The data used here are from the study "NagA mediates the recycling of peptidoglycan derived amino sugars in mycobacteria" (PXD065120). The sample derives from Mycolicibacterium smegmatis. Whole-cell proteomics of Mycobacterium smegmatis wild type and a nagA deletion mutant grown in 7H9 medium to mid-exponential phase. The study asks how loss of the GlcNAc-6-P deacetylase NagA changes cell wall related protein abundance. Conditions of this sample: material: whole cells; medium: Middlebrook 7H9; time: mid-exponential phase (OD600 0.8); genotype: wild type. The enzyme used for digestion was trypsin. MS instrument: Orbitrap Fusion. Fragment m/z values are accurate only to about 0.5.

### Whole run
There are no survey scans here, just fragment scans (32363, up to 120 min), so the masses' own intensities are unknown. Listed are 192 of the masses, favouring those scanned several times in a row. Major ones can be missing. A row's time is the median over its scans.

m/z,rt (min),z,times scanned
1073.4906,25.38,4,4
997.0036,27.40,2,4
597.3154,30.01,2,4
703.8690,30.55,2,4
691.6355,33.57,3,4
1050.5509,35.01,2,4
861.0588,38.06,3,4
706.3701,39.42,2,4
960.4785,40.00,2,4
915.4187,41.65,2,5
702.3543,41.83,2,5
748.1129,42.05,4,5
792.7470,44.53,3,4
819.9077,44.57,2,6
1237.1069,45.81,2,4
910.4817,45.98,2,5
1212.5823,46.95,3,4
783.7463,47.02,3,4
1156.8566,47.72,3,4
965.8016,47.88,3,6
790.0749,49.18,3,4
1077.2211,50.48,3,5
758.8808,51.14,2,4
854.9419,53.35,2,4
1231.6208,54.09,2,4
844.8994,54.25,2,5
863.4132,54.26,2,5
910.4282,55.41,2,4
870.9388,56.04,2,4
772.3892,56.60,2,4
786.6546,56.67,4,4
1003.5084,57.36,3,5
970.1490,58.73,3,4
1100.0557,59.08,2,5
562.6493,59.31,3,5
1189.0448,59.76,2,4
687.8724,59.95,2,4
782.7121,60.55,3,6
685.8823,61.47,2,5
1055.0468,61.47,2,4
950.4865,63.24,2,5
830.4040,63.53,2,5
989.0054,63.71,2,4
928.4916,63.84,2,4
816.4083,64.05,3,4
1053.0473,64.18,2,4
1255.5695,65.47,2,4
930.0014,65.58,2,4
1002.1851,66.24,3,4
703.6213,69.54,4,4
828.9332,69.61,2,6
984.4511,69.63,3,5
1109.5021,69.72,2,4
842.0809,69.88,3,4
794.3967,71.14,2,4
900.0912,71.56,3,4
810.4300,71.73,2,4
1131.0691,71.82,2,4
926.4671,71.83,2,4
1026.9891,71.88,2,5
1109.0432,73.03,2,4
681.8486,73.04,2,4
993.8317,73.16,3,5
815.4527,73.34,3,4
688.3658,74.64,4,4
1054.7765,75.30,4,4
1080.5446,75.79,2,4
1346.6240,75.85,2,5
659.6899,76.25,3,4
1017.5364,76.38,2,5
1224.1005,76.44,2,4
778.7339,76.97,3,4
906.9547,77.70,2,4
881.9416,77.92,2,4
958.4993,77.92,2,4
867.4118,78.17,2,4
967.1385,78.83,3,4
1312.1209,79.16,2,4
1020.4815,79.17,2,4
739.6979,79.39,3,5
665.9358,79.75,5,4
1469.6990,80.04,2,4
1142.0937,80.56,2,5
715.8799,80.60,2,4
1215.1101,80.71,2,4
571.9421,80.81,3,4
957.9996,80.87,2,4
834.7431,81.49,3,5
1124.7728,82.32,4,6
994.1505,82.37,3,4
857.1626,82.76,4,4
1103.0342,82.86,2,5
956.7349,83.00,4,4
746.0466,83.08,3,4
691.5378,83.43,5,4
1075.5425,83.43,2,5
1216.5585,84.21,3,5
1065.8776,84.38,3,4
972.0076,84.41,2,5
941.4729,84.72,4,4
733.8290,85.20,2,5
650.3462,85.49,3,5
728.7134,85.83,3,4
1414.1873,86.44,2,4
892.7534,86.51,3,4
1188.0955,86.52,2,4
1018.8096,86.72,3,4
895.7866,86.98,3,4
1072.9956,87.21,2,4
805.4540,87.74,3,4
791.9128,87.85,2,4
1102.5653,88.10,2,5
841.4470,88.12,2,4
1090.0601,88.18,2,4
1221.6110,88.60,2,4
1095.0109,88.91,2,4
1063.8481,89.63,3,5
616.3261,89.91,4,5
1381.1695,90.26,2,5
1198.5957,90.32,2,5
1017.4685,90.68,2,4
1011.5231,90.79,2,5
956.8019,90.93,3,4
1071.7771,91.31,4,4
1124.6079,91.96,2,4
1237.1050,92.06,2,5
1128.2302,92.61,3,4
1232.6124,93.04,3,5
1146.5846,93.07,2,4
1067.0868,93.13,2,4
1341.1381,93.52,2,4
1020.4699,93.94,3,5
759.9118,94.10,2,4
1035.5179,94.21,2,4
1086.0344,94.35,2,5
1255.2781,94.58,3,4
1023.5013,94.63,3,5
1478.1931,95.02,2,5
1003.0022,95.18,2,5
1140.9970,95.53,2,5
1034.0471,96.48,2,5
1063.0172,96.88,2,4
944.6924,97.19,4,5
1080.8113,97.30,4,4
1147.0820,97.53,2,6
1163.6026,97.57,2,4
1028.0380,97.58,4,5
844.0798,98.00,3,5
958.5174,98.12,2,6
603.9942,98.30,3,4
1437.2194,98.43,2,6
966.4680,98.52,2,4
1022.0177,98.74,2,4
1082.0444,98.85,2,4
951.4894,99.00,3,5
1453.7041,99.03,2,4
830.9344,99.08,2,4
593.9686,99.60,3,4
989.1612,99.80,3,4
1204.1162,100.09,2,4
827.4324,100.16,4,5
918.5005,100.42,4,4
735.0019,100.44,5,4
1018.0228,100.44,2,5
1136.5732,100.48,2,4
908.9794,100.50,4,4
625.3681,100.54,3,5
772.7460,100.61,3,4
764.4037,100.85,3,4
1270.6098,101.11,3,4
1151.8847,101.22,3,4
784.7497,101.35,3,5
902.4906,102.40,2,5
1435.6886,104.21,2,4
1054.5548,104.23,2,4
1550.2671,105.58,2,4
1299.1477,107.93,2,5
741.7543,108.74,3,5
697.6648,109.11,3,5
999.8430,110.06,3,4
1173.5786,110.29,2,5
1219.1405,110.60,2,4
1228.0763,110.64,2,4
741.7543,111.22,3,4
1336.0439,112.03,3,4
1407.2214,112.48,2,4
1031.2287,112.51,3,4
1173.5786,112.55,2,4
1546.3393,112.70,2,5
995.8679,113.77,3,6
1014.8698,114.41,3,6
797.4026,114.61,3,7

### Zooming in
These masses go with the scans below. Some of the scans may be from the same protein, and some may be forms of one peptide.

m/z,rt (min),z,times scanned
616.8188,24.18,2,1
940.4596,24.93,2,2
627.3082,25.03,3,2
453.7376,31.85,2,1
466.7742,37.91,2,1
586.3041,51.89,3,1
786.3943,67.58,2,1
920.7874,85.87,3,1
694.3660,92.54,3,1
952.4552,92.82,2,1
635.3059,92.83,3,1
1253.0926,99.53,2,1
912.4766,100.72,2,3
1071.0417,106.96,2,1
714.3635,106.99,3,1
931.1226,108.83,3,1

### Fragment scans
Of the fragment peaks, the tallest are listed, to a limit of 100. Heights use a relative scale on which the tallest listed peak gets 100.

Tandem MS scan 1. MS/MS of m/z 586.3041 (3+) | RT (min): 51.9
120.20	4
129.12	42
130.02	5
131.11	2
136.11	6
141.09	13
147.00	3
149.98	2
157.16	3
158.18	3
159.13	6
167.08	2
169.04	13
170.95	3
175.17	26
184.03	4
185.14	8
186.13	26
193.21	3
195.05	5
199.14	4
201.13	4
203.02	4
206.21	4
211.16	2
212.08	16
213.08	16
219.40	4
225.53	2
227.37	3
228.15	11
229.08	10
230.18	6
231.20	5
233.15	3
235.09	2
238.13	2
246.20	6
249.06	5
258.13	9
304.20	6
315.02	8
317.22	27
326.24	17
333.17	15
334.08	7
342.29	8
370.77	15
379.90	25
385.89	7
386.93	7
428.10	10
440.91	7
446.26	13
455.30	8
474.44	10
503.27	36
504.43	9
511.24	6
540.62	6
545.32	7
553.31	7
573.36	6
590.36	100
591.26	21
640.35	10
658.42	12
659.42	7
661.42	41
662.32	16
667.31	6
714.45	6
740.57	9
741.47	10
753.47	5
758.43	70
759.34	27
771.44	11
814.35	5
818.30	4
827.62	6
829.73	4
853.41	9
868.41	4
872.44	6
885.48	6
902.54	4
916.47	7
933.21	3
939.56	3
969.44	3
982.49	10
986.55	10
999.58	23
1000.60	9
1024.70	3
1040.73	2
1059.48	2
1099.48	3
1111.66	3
Assignment: GKFPDILNNPASGEAAR
Confidence: 0.99
Ions assigned:
| m/z | ion |
|---|---|
| 175.17 | y1 +R |
| 246.20 | y2 +A |
| 317.22 | y3 +A |
| 446.26 | y4 +E |
| 503.27 | y5 +G |
| 590.36 | y6 +S |
| 661.42 | y7 +A |
| 758.43 | y8 +P |
| 379.90 | y8^2+ |
| 872.44 | y9 +N |
| 986.55 | y10 +N |
| 1099.48 | y11 +L |
| 186.13 | b2 +GK |
| 333.17 | b3 +F |
| 545.32 | b5 +PD |
| 658.42 | b6 +I |
| 771.44 | b7 +L |
| 885.48 | b8 +N |
| 999.58 | b9 +N |
| 157.16 | y1-18 |
| 228.15 | y2-18 |
| 370.77 | y8-18^2+ |
| 169.04 | b2-17 |
| 640.35 | b6-18 |
| 753.47 | b7-18 |
| 982.49 | b9-17 |
| 120.20 | imm(F) |
| 504.43 | y5 isotope |
| 591.26 | y6 isotope |
| 659.42 | b6 isotope |
| 662.32 | y7 isotope |
| 759.34 | y8 isotope |
| 1000.60 | b9 isotope |

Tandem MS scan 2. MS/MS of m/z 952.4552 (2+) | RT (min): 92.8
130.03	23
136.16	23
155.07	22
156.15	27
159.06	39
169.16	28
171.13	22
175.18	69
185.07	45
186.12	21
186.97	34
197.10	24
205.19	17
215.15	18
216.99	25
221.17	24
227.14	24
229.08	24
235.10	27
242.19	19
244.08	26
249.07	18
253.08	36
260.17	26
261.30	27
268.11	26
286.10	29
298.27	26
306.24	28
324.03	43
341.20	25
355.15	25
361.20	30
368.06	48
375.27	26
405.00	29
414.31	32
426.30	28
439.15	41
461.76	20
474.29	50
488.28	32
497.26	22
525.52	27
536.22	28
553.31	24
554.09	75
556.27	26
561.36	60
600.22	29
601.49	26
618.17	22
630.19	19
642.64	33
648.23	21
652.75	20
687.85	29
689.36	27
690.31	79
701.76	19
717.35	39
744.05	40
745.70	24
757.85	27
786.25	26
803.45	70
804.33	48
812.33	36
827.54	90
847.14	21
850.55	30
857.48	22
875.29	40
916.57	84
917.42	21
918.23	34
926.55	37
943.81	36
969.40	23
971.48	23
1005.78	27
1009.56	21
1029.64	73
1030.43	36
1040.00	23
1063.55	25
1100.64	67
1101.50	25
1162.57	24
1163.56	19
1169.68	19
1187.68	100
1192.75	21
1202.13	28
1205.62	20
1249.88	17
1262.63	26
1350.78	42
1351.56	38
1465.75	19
Assignment: ADHDDYSAILLESLADR
Confidence: 0.99
Ions assigned:
| m/z | ion |
|---|---|
| 175.18 | y1 +R |
| 361.20 | y3 +AD |
| 474.29 | y4 +L |
| 561.36 | y5 +S |
| 690.31 | y6 +E |
| 803.45 | y7 +L |
| 916.57 | y8 +L |
| 1029.64 | y9 +I |
| 1100.64 | y10 +A |
| 1187.68 | y11 +S |
| 1350.78 | y12 +Y |
| 1465.75 | y13 +D |
| 186.97 | b2 +AD |
| 324.03 | b3 +H |
| 439.15 | b4 +D |
| 554.09 | b5 +D |
| 717.35 | b6 +Y |
| 875.29 | b8 +SA |
| 1169.68 | y11-18 |
| 169.16 | b2-18 |
| 306.24 | b3-18 |
| 536.22 | b5-18 |
| 786.25 | b7-18 |
| 159.06 | a2 |
| 689.36 | a6 |
| 943.81 | prec-18^2+ |
| 136.16 | imm(Y) |
| 917.42 | y8 isotope |

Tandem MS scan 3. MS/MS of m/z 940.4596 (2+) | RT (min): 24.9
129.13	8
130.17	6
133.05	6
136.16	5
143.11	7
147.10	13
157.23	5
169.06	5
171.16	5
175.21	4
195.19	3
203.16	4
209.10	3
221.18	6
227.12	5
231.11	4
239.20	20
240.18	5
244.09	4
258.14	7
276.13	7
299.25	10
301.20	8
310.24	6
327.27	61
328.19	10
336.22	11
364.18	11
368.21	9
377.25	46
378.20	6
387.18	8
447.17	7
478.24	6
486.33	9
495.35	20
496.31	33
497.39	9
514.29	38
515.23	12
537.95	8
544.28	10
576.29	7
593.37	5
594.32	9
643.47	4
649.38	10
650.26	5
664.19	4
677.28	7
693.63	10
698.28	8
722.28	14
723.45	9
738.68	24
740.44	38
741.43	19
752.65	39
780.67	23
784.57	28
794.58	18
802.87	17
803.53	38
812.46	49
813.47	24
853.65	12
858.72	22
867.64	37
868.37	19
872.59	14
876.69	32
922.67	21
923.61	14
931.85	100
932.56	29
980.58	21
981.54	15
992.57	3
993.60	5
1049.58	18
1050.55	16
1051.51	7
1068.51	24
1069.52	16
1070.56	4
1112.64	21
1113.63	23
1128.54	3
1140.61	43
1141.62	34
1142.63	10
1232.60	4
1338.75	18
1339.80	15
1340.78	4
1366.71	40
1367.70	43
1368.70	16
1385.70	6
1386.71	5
Assignment: GIRPAPGYPAC[+57.0215]PEHTEK
Confidence: 0.99
Ions assigned:
| m/z | ion |
|---|---|
| 147.10 | y1 +K |
| 276.13 | y2 +E |
| 377.25 | y3 +T |
| 514.29 | y4 +H |
| 643.47 | y5 +E |
| 740.44 | y6 +P |
| 486.33 | y8^2+ +AC[+57.0215] |
| 1068.51 | y9 +P |
| 1385.70 | y12 +PGY |
| 693.63 | y12^2+ |
| 171.16 | b2 +GI |
| 327.27 | b3 +R |
| 495.35 | b5 +PA |
| 649.38 | b7 +PG |
| 812.46 | b8 +Y |
| 980.58 | b10 +PA |
| 1140.61 | b11 +C[+57.0215] |
| 1366.71 | b13 +PE |
| 752.65 | b14^2+ +H |
| 867.64 | b16^2+ +TE |
| 129.13 | y1-18 |
| 258.14 | y2-18 |
| 496.31 | y4-18 |
| 310.24 | b3-17 |
| 478.24 | b5-17 |
| 143.11 | a2 |
| 299.25 | a3 |
| 1112.64 | a11 |
| 1338.75 | a13 |
| 931.85 | prec-18^2+ |
| 136.16 | imm(Y) |
| 378.20 | y3 isotope |
| 497.39 | y4-18 isotope |
| 515.23 | y4 isotope |
| 650.26 | b7 isotope |
| 741.43 | y6 isotope |
| 813.47 | b8 isotope |
| 981.54 | b10 isotope |
| 1069.52 | y9 isotope |
| 1141.62 | b11 isotope |
| 1386.71 | y12 isotope |

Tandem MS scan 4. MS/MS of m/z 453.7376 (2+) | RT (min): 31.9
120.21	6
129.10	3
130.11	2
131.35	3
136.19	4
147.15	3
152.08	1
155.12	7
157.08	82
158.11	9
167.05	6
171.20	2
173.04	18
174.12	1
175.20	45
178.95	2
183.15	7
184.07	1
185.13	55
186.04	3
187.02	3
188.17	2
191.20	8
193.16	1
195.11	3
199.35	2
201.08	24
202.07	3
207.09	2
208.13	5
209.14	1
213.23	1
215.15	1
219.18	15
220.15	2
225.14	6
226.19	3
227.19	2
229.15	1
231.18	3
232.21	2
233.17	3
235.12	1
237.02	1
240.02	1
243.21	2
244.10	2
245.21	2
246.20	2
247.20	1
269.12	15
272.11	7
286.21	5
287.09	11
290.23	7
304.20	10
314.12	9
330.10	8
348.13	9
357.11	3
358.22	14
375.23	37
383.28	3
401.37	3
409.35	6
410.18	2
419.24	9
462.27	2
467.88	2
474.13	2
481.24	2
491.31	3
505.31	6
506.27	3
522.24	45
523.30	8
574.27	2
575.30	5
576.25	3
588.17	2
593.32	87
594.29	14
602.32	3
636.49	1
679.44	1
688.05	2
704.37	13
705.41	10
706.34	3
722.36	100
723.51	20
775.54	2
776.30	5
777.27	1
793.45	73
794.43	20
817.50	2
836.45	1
Assignment: LAEAFAER
Confidence: 0.99
Ions assigned:
| m/z | ion |
|---|---|
| 175.20 | y1 +R |
| 304.20 | y2 +E |
| 375.23 | y3 +A |
| 522.24 | y4 +F |
| 593.32 | y5 +A |
| 722.36 | y6 +E |
| 793.45 | y7 +A |
| 185.13 | b2 +LA |
| 314.12 | b3 +E |
| 287.09 | y2-17 |
| 358.22 | y3-17 |
| 505.31 | y4-17 |
| 167.05 | b2-18 |
| 157.08 | a2 or y1-18 |
| 704.37 | y6-18 or a7 |
| 120.21 | imm(F) |
| 523.30 | y4 isotope |
| 594.29 | y5 isotope |
| 723.51 | y6 isotope |
| 794.43 | y7 isotope |

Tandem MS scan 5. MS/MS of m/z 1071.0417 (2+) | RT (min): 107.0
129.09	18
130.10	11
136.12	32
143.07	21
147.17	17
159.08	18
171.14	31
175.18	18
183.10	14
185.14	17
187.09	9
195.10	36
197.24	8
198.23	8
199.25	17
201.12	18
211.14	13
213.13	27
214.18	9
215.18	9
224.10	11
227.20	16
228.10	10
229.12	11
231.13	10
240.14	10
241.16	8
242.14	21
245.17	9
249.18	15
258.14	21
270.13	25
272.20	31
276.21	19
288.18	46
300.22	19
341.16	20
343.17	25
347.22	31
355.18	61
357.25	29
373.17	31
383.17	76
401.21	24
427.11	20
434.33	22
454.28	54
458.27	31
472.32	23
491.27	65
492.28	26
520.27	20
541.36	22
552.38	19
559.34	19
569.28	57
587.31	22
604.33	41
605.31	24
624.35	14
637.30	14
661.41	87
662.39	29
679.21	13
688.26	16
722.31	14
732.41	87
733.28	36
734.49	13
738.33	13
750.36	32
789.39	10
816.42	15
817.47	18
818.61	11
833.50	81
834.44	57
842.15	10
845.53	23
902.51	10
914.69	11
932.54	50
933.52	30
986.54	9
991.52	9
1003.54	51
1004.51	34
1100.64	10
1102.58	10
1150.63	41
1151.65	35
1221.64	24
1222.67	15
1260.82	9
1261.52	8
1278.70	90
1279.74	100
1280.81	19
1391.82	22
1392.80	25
Assignment: ETGLADYIGAFAVTAGLGSAEK
Confidence: 0.99
Ions assigned:
| m/z | ion |
|---|---|
| 147.17 | y1 +K |
| 276.21 | y2 +E |
| 347.22 | y3 +A |
| 434.33 | y4 +S |
| 491.27 | y5 +G |
| 604.33 | y6 +L |
| 661.41 | y7 +G |
| 732.41 | y8 +A |
| 833.50 | y9 +T |
| 932.54 | y10 +V |
| 1003.54 | y11 +A |
| 1150.63 | y12 +F |
| 1221.64 | y13 +A |
| 1278.70 | y14 +G |
| 1391.82 | y15 +I |
| 231.13 | b2 +ET |
| 288.18 | b3 +G |
| 401.21 | b4 +L |
| 472.32 | b5 +A |
| 587.31 | b6 +D |
| 750.36 | b7 +Y |
| 991.52 | b10 +IGA |
| 129.09 | y1-18 |
| 258.14 | y2-18 |
| 816.42 | y9-17 |
| 986.54 | y11-17 |
| 213.13 | b2-18 |
| 270.13 | b3-18 |
| 383.17 | b4-18 |
| 454.28 | b5-18 |
| 569.28 | b6-18 |
| 845.53 | b8-18 |
| 902.51 | b9-18 |
| 559.34 | a6 |
| 722.31 | a7 |
| 136.12 | imm(Y) |
| 492.28 | y5 isotope |
| 662.39 | y7 isotope |
| 733.28 | y8 isotope |
| 933.52 | y10 isotope |
| 1004.51 | y11 isotope |
| 1151.65 | y12 isotope |
| 1222.67 | y13 isotope |

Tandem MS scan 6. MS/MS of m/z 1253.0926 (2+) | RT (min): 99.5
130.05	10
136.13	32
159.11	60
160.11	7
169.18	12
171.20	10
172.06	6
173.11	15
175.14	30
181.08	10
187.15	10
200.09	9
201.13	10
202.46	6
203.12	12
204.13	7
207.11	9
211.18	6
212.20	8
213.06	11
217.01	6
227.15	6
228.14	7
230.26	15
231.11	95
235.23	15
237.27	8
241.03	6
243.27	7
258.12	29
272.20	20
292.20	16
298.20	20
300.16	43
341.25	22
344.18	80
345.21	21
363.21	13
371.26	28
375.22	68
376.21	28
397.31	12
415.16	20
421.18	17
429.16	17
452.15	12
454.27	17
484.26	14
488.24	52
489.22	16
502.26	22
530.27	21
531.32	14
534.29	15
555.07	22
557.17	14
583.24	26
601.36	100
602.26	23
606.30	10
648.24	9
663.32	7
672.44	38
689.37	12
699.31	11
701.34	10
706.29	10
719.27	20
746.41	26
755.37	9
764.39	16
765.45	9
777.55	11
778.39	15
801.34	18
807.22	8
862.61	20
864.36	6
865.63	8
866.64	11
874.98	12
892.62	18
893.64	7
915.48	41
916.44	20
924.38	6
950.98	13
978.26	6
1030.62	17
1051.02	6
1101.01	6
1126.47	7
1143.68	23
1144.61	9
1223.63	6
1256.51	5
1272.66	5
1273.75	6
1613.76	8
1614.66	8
Assignment: TELWAYQPDEELDNEALIAER
Confidence: 0.99
Ions assigned:
| m/z | ion |
|---|---|
| 175.14 | y1 +R |
| 375.22 | y3 +AE |
| 488.24 | y4 +I |
| 601.36 | y5 +L |
| 672.44 | y6 +A |
| 801.34 | y7 +E |
| 915.48 | y8 +N |
| 1030.62 | y9 +D |
| 1143.68 | y10 +L |
| 1272.66 | y11 +E |
| 701.34 | y12^2+ +E |
| 1613.76 | y14 +PD |
| 231.11 | b2 +TE |
| 344.18 | b3 +L |
| 530.27 | b4 +W |
| 764.39 | b6 +AY |
| 213.06 | b2-18 |
| 583.24 | b5-18 |
| 746.41 | b6-18 |
| 203.12 | a2 |
| 502.26 | a4 |
| 864.36 | a7 |
| 136.13 | imm(Y) |
| 159.11 | imm(W) |
| 489.22 | y4 isotope |
| 602.26 | y5 isotope |
| 765.45 | b6 isotope |
| 916.44 | y8 isotope |
| 1144.61 | y10 isotope |
| 1614.66 | y14 isotope |

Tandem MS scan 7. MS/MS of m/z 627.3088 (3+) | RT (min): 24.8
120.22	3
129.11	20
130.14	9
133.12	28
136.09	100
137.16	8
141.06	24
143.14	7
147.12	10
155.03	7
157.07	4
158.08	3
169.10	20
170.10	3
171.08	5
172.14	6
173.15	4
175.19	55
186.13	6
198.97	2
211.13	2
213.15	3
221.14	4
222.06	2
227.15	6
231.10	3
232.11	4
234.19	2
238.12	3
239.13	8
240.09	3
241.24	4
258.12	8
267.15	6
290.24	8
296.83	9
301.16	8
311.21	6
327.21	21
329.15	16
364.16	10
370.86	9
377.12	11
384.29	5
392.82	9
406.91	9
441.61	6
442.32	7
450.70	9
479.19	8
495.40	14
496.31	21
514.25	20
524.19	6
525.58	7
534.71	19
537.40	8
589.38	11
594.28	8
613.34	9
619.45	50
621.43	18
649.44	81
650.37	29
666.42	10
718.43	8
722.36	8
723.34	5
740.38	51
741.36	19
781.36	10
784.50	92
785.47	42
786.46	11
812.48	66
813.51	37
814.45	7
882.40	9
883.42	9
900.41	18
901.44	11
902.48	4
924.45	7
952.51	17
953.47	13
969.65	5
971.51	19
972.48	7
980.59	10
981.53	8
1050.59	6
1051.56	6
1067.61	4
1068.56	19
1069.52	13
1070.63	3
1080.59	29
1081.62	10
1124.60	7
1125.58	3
Same neutral mass as scan 3, at another charge and at about the same time. Recurring here: scan 3's b7, b8, b10, y1, y3, y4, y6 and y9.
Assignment: GIRPAPGYPAC[+57.0215]PEHTEK
Confidence: 0.99
Ions assigned:
| m/z | ion |
|---|---|
| 147.12 | y1 +K |
| 377.12 | y3 +TE |
| 514.25 | y4 +H |
| 740.38 | y6 +PE |
| 370.86 | y6^2+ |
| 900.41 | y7 +C[+57.0215] |
| 450.70 | y7^2+ |
| 971.51 | y8 +A |
| 1068.56 | y9 +P |
| 534.71 | y9^2+ |
| 171.08 | b2 +GI |
| 327.21 | b3 +R |
| 495.40 | b5 +PA |
| 296.83 | b6^2+ +P |
| 649.44 | b7 +G |
| 812.48 | b8 +Y |
| 406.91 | b8^2+ |
| 980.59 | b10 +PA |
| 619.45 | b12^2+ +C[+57.0215]P |
| 129.11 | y1-18 |
| 496.31 | y4-18 |
| 722.36 | y6-18 |
| 882.40 | y7-18 |
| 143.14 | a2 |
| 258.12 | y2-18 or y4^2+ |
| 136.09 | imm(Y) |
| 650.37 | b7 isotope |
| 741.36 | y6 isotope |
| 813.51 | b8 isotope |
| 901.44 | y7 isotope |
| 972.48 | y8 isotope |
| 1069.52 | y9 isotope |

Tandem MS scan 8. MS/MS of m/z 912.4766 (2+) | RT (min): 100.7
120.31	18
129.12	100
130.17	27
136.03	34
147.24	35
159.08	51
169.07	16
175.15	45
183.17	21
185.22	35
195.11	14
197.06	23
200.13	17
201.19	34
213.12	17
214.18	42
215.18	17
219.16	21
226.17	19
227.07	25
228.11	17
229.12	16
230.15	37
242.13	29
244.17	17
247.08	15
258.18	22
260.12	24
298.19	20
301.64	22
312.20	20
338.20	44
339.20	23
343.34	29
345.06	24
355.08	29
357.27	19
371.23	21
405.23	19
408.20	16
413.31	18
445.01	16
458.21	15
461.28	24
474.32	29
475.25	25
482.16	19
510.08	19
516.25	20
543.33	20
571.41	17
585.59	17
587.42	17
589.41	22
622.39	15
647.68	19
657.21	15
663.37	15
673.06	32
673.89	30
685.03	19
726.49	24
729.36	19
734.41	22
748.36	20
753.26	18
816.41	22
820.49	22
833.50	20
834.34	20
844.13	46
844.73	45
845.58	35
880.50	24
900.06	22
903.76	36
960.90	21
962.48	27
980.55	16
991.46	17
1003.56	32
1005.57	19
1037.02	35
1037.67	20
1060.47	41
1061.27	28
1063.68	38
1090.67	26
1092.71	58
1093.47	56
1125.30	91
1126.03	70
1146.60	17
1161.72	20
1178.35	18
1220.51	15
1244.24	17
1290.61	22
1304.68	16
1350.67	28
Assignment: KLYEEAQEMLDTLIK
Confidence: 0.99
Ions assigned:
| m/z | ion |
|---|---|
| 147.24 | y1 +K |
| 260.12 | y2 +I |
| 474.32 | y4 +TL |
| 589.41 | y5 +D |
| 833.50 | y7 +ML |
| 962.48 | y8 +E |
| 1090.67 | y9 +Q |
| 1161.72 | y10 +A |
| 1290.61 | y11 +E |
| 242.13 | b2 +KL |
| 405.23 | b3 +Y |
| 663.37 | b5 +EE |
| 734.41 | b6 +A |
| 991.46 | b8 +QE |
| 1350.67 | b11 +MLD |
| 129.12 | y1-18 |
| 571.41 | y5-18 |
| 816.41 | y7-17 |
| 516.25 | b4-18 |
| 214.18 | a2 |
| 903.76 | prec-18^2+ |
| 136.03 | imm(Y) |

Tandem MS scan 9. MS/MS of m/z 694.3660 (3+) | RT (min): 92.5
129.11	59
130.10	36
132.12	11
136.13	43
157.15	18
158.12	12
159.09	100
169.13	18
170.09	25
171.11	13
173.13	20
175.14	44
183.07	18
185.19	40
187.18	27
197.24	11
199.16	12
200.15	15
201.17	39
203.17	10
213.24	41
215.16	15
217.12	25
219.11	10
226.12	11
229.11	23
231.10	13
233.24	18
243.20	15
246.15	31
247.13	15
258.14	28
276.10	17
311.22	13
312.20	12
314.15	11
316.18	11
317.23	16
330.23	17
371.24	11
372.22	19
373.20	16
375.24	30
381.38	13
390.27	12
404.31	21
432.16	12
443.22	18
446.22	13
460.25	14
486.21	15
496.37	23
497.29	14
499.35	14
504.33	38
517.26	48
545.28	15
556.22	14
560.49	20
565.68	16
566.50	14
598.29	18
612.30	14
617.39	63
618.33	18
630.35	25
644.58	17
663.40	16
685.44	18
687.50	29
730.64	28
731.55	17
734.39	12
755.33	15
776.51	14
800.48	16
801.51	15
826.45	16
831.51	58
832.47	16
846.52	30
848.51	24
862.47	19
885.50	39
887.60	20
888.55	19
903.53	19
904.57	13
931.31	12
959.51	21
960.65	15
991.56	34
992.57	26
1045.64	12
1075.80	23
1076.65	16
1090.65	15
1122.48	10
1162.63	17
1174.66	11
Relative to scan 8, the neutral mass is about 257.14 Da heavier. Recurring here: scan 8's b5, b6 and b8. Shifted by that mass: scan 8's y1 to 404.31 (y3 here), y2 to 517.26 (y4 here), y5 to 846.52 (y7 here), y7 to 1090.65 (y9 here).
Assignment: KLYEEAQEMLDTLIKEK
Confidence: 0.99
Ions assigned:
| m/z | ion |
|---|---|
| 276.10 | y2 +EK |
| 404.31 | y3 +K |
| 517.26 | y4 +I |
| 630.35 | y5 +L |
| 846.52 | y7 +DT |
| 959.51 | y8 +L |
| 1090.65 | y9 +M |
| 663.40 | b5 |
| 734.39 | b6 +A |
| 862.47 | b7 +Q |
| 991.56 | b8 +E |
| 496.37 | b8^2+ |
| 1122.48 | b9 +M |
| 903.53 | b15^2+ |
| 129.11 | y1-18 |
| 258.14 | y2-18 |
| 499.35 | y4-18 |
| 136.13 | imm(Y) |
| 960.65 | y8 isotope |
| 992.57 | b8 isotope |

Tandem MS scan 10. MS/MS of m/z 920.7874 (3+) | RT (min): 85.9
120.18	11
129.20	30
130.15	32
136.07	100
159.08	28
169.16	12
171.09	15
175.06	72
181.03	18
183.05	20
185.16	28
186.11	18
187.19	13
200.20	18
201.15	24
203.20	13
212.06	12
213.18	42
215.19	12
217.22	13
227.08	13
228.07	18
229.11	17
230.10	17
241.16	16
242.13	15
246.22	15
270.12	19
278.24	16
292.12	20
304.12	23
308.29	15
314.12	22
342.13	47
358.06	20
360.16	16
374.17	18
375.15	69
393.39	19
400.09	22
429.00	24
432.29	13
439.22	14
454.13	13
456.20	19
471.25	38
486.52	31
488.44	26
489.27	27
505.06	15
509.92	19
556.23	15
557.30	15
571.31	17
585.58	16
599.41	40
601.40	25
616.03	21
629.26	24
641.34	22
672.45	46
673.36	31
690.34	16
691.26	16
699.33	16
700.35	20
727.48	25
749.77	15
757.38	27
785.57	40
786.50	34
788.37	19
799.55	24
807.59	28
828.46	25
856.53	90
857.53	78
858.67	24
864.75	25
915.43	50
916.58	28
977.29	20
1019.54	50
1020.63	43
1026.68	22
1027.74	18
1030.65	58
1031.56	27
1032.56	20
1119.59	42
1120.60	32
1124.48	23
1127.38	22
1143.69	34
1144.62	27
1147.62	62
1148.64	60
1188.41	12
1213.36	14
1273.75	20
Against scan 6, the neutral mass is about 255.17 Da heavier. The peaks in common include scan 6's y1, y3, y4, y5, y6, y8, y9 and y10. Moved by the same mass: that scan's b2 to 486.52 (b4 here), b3 to 599.41 (b5 here), b4 to 785.57 (b6 here), b6 to 1019.54 (b8 here).
Assignment: VRTELWAYQPDEELDNEALIAER
Confidence: 0.99
Ions assigned:
| m/z | ion |
|---|---|
| 175.06 | y1 +R |
| 304.12 | y2 +E |
| 375.15 | y3 +A |
| 488.44 | y4 +I |
| 601.40 | y5 +L |
| 672.45 | y6 +A |
| 915.43 | y8 +NE |
| 1030.65 | y9 +D |
| 1143.69 | y10 +L |
| 807.59 | y14^2+ |
| 486.52 | b4 |
| 599.41 | b5 +L |
| 785.57 | b6 +W |
| 393.39 | b6^2+ |
| 856.53 | b7 +A |
| 429.00 | b7^2+ |
| 1019.54 | b8 +Y |
| 1147.62 | b9 +Q |
| 136.07 | imm(Y) |
| 159.08 | imm(W) |
| 916.58 | y8 isotope |
| 1031.56 | y9 isotope |
| 1144.62 | y10 isotope |

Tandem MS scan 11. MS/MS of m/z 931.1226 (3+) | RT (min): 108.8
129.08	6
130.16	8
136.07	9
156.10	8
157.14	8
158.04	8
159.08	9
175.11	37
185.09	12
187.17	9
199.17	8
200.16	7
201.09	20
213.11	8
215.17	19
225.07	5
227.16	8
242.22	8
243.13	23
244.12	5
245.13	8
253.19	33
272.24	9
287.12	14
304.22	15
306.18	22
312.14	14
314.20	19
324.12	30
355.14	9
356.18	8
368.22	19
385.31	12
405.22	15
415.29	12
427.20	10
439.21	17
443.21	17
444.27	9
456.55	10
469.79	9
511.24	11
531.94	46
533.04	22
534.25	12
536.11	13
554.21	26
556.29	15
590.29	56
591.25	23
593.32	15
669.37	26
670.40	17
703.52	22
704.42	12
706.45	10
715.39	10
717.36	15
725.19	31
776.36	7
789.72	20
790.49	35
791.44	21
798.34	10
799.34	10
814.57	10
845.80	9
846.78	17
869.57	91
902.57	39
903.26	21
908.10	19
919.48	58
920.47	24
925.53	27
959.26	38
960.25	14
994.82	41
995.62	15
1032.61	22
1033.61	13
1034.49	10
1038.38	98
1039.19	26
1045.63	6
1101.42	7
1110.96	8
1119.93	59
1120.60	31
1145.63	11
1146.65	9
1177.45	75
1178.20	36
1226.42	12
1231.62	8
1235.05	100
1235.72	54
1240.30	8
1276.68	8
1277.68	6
Relative to scan 2, this peptide measures about 887.45 Da heavier. The peaks in common include that scan's b2, b3, b4, b5, b6 and y1.
Assignment: ADHDDYSAILLESLADRLAEAFAER
Confidence: 0.99
Ions assigned:
| m/z | ion |
|---|---|
| 175.11 | y1 +R |
| 304.22 | y2 +E |
| 593.32 | y5 +AFA |
| 531.94 | y9^2+ |
| 725.19 | y13^2+ |
| 789.72 | y14^2+ +E |
| 845.80 | y15^2+ +L |
| 902.57 | y16^2+ +L |
| 959.26 | y17^2+ +I |
| 994.82 | y18^2+ +A |
| 1038.38 | y19^2+ +S |
| 1119.93 | y20^2+ +Y |
| 1235.05 | y22^2+ +DD |
| 869.57 | y23^3+ +H |
| 187.17 | b2 +AD |
| 324.12 | b3 +H |
| 439.21 | b4 +D |
| 554.21 | b5 +D |
| 717.36 | b6 +Y |
| 1101.42 | b10 |
| 157.14 | y1-18 |
| 287.12 | y2-17 |
| 1045.63 | y9-17 |
| 1231.62 | y11-17 |
| 306.18 | b3-18 |
| 536.11 | b5-18 |
| 1235.72 | b23-18^2+ |
| 159.08 | a2 |
| 1177.45 | y10 or y21^2+ |
| 136.07 | imm(Y) |

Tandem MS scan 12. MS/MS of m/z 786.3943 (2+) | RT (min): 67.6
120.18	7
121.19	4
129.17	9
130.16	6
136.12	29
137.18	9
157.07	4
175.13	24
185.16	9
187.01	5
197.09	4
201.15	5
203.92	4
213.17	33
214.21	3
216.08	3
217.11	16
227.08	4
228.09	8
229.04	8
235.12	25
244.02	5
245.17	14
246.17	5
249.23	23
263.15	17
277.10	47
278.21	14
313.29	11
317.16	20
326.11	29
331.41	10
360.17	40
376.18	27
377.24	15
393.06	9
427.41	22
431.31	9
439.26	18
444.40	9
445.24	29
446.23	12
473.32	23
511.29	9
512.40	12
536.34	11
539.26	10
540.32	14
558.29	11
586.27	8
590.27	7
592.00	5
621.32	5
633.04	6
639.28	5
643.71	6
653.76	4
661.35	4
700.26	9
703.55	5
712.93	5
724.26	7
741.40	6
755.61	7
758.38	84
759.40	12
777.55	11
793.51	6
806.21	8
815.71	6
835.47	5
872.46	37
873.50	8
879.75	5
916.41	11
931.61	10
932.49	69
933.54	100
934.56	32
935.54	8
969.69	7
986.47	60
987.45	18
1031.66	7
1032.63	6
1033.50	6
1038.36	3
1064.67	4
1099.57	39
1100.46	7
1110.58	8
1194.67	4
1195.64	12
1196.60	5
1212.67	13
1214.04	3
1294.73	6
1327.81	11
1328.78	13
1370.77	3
Compared with scan 1, this peptide measures about 185.12 Da lighter. The peaks in common include that scan's y3, y4, y6, y7, y8, y9, y10 and y11. Shifted by that mass: scan 1's b5 to 360.17 (b3 here), b6 to 473.32 (b4 here), b7 to 586.27 (b5 here), b8 to 700.26 (b6 here).
Assignment: FPDILNNPASGEAAR
Confidence: 0.99
Ions assigned:
| m/z | ion |
|---|---|
| 175.13 | y1 +R |
| 246.17 | y2 +A |
| 317.16 | y3 +A |
| 446.23 | y4 +E |
| 590.27 | y6 +SG |
| 661.35 | y7 +A |
| 331.41 | y7^2+ |
| 758.38 | y8 +P |
| 872.46 | y9 +N |
| 986.47 | y10 +N |
| 1099.57 | y11 +L |
| 1212.67 | y12 +I |
| 1327.81 | y13 +D |
| 712.93 | y14^2+ +P |
| 245.17 | b2 +FP |
| 360.17 | b3 +D |
| 473.32 | b4 +I |
| 586.27 | b5 +L |
| 700.26 | b6 +N |
| 157.07 | y1-18 |
| 741.40 | y8-17 |
| 1194.67 | y12-18 |
| 1195.64 | y12-17 |
| 227.08 | b2-18 |
| 217.11 | a2 |
| 445.24 | a4 |
| 558.29 | a5 |
| 777.55 | prec-18^2+ |
| 759.40 | y8 isotope |
| 873.50 | y9 isotope |
| 987.45 | y10 isotope |
| 1100.46 | y11 isotope |
| 1196.60 | y12-17 isotope |

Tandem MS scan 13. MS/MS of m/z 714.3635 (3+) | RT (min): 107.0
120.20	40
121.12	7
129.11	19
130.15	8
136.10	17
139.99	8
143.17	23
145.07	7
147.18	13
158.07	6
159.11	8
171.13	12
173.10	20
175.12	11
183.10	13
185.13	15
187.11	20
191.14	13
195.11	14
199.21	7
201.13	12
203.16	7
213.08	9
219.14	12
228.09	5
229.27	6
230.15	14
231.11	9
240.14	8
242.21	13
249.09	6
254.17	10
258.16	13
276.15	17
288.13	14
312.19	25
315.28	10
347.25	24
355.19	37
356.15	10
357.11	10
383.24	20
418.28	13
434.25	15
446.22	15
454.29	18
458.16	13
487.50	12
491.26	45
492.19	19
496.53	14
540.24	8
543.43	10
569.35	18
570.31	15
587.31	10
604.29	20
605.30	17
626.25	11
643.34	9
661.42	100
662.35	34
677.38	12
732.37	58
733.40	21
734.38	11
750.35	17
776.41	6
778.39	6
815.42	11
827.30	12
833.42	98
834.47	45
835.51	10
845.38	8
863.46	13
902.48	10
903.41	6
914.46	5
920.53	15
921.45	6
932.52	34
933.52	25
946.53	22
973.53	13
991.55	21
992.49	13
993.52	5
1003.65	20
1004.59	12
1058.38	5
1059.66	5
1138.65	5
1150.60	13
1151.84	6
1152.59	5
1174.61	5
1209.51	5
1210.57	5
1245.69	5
Same neutral mass as scan 5, at another charge and at about the same time. Recurring here: that scan's y5, y6, y7, y8, y9, y10, y11 and y12.
Assignment: ETGLADYIGAFAVTAGLGSAEK
Confidence: 0.99
Ions assigned:
| m/z | ion |
|---|---|
| 147.18 | y1 +K |
| 276.15 | y2 +E |
| 347.25 | y3 +A |
| 434.25 | y4 +S |
| 491.26 | y5 +G |
| 604.29 | y6 +L |
| 661.42 | y7 +G |
| 732.37 | y8 +A |
| 833.42 | y9 +T |
| 932.52 | y10 +V |
| 1003.65 | y11 +A |
| 1150.60 | y12 +F |
| 778.39 | y16^2+ |
| 288.13 | b3 +ETG |
| 587.31 | b6 +LAD |
| 750.35 | b7 +Y |
| 863.46 | b8 +I |
| 920.53 | b9 +G |
| 991.55 | b10 +A |
| 1138.65 | b11 +F |
| 1209.51 | b12 +A |
| 129.11 | y1-18 |
| 258.16 | y2-18 |
| 643.34 | y7-18 |
| 815.42 | y9-18 |
| 914.46 | y10-18 |
| 213.08 | b2-18 |
| 383.24 | b4-18 |
| 454.29 | b5-18 |
| 902.48 | b9-18 |
| 203.16 | a2 |
| 845.38 | b8-18 or b18-18^2+ |
| 120.20 | imm(F) |
| 136.10 | imm(Y) |
| 492.19 | y5 isotope |
| 662.35 | y7 isotope |
| 733.40 | y8 isotope |
| 834.47 | y9 isotope |
| 903.41 | b9-18 isotope |
| 921.45 | b9 isotope |
| 992.49 | b10 isotope |
| 1004.59 | y11 isotope |

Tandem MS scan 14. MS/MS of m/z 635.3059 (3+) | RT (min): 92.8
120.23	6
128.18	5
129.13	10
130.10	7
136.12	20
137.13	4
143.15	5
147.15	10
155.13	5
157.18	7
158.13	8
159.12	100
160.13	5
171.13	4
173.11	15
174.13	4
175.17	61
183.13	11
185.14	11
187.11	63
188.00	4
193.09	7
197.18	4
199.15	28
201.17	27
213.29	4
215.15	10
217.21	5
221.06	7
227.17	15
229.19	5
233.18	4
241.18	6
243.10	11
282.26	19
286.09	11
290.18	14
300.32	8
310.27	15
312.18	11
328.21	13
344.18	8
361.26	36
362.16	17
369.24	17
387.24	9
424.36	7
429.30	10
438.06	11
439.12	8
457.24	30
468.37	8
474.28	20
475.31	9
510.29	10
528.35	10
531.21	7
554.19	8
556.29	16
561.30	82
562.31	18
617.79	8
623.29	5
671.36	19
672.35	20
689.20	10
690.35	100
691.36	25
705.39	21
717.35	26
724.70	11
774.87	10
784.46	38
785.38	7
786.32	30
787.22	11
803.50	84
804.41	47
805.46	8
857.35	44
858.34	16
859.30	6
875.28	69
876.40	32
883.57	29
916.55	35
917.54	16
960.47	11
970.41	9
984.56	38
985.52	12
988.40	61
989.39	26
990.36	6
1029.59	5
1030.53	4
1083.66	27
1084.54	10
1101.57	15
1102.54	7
Same neutral mass as scan 2, in a different charge state and at about the same time. The peaks in common include scan 2's y1, y3, y4, y5, y6, y7, y8 and y9.
Assignment: ADHDDYSAILLESLADR
Confidence: 0.99
Ions assigned:
| m/z | ion |
|---|---|
| 175.17 | y1 +R |
| 290.18 | y2 +D |
| 361.26 | y3 +A |
| 474.28 | y4 +L |
| 561.30 | y5 +S |
| 690.35 | y6 +E |
| 803.50 | y7 +L |
| 916.55 | y8 +L |
| 1029.59 | y9 +I |
| 187.11 | b2 +AD |
| 554.19 | b5 +HDD |
| 717.35 | b6 +Y |
| 875.28 | b8 +SA |
| 988.40 | b9 +I |
| 1101.57 | b10 +L |
| 157.18 | y1-18 |
| 158.13 | y1-17 |
| 344.18 | y3-17 |
| 457.24 | y4-17 |
| 1083.66 | y10-17 |
| 786.32 | b7-18 |
| 857.35 | b8-18 |
| 429.30 | b8-18^2+ |
| 970.41 | b9-18 |
| 159.12 | a2 |
| 672.35 | b12^2+ or y6-18 |
| 136.12 | imm(Y) |
| 562.31 | y5 isotope |
| 691.36 | y6 isotope |
| 787.22 | b7-18 isotope |
| 858.34 | b8-18 isotope |
| 876.40 | b8 isotope |
| 917.54 | y8 isotope |
| 989.39 | b9 isotope |
| 1030.53 | y9 isotope |
| 1084.54 | y10-17 isotope |
| 1102.54 | b10 isotope |

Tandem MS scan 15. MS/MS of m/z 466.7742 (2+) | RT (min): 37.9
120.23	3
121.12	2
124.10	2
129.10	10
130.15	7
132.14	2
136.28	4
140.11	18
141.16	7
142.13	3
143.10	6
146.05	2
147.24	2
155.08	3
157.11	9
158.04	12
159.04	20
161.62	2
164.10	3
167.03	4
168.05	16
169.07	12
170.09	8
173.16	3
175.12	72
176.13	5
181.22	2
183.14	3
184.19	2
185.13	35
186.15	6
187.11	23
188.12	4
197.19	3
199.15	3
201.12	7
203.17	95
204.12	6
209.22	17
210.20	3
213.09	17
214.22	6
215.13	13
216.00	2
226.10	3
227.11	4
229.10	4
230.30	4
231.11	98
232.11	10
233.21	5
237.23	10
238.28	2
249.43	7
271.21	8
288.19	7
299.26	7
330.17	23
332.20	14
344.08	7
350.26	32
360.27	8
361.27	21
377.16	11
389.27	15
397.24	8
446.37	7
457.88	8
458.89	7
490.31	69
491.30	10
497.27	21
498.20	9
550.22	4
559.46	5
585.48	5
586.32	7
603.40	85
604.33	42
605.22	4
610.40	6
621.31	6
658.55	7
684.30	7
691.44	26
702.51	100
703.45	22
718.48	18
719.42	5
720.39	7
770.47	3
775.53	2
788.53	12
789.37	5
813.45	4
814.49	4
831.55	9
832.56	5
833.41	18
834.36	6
Assignment: TEVLTTLR
Confidence: 0.99
Ions assigned:
| m/z | ion |
|---|---|
| 175.12 | y1 +R |
| 288.19 | y2 +L |
| 389.27 | y3 +T |
| 490.31 | y4 +T |
| 603.40 | y5 +L |
| 702.51 | y6 +V |
| 831.55 | y7 +E |
| 231.11 | b2 +TE |
| 330.17 | b3 +V |
| 157.11 | y1-18 |
| 271.21 | y2-17 |
| 585.48 | y5-18 |
| 586.32 | y5-17 |
| 813.45 | y7-18 |
| 814.49 | y7-17 |
| 213.09 | b2-18 |
| 203.17 | a2 |
| 457.88 | prec-18^2+ |
| 491.30 | y4 isotope |
| 604.33 | y5 isotope |
| 703.45 | y6 isotope |
| 832.56 | y7 isotope |

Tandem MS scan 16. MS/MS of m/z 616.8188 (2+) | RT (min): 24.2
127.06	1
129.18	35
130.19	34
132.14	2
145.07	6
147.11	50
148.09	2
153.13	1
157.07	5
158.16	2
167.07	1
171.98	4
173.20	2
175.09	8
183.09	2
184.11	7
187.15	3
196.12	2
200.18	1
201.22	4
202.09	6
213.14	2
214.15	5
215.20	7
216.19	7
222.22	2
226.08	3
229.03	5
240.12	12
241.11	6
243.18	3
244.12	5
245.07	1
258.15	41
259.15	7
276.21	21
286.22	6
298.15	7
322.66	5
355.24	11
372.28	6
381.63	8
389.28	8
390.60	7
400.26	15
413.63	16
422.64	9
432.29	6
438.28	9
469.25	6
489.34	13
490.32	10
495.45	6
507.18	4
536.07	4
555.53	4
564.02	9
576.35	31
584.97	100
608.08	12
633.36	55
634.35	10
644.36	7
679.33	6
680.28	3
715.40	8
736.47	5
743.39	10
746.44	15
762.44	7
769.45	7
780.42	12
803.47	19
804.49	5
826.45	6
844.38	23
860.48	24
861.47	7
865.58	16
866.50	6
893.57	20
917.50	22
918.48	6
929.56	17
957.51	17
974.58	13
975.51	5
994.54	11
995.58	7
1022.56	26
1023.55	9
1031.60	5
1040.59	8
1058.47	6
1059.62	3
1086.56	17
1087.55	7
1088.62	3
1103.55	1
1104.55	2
Assignment: NERPM[+15.9949]VTLEK
Confidence: 0.99
Ions assigned:
| m/z | ion |
|---|---|
| 147.11 | y1 +K |
| 276.21 | y2 +E |
| 389.28 | y3 +L |
| 490.32 | y4 +T |
| 736.47 | y6 +M[+15.9949]V |
| 495.45 | y8^2+ +RP |
| 244.12 | b2 +NE |
| 400.26 | b3 +R |
| 644.36 | b5 +PM[+15.9949] |
| 743.39 | b6 +V |
| 844.38 | b7 +T |
| 957.51 | b8 +L |
| 1086.56 | b9 +E |
| 129.18 | y1-18 |
| 258.15 | y2-18 |
| 226.08 | b2-18 |
| 826.45 | b7-18 |
| 216.19 | a2 |
| 469.25 | a4 |
| 715.40 | a6 |
| 608.08 | prec-18^2+ |
| 1087.55 | b9 isotope |

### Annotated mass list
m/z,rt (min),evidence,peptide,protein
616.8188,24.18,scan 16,NERPM[+15.9949]VTLEK,metH
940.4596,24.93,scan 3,GIRPAPGYPAC[+57.0215]PEHTEK,metH
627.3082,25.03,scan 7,GIRPAPGYPAC[+57.0215]PEHTEK,metH
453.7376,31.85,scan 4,LAEAFAER,metH
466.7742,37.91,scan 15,TEVLTTLR,metH
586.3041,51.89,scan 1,GKFPDILNNPASGEAAR,metH
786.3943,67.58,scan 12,FPDILNNPASGEAAR,metH
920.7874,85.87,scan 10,VRTELWAYQPDEELDNEALIAER,metH
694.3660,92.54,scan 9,KLYEEAQEMLDTLIKEK,metH
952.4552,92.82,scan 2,ADHDDYSAILLESLADR,metH
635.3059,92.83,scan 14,ADHDDYSAILLESLADR,metH
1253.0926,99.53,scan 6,TELWAYQPDEELDNEALIAER,metH
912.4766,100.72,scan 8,KLYEEAQEMLDTLIK,metH
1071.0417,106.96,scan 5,ETGLADYIGAFAVTAGLGSAEK,metH
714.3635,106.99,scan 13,ETGLADYIGAFAVTAGLGSAEK,metH
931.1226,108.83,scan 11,ADHDDYSAILLESLADRLAEAFAER,metH

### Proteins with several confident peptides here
- Scans 1, 2, 3, 4, 5, 6, 7, 8, 9, 10, 11, 12, 13, 14, 15 and 16: 13 peptides of Methionine synthase (metH, A0QZX6). These scans cover residues 914-923, 975-1008, 1037-1044, 1069-1090, 1096-1120, 1125-1147 and 1150-1166 of its 1246 residues.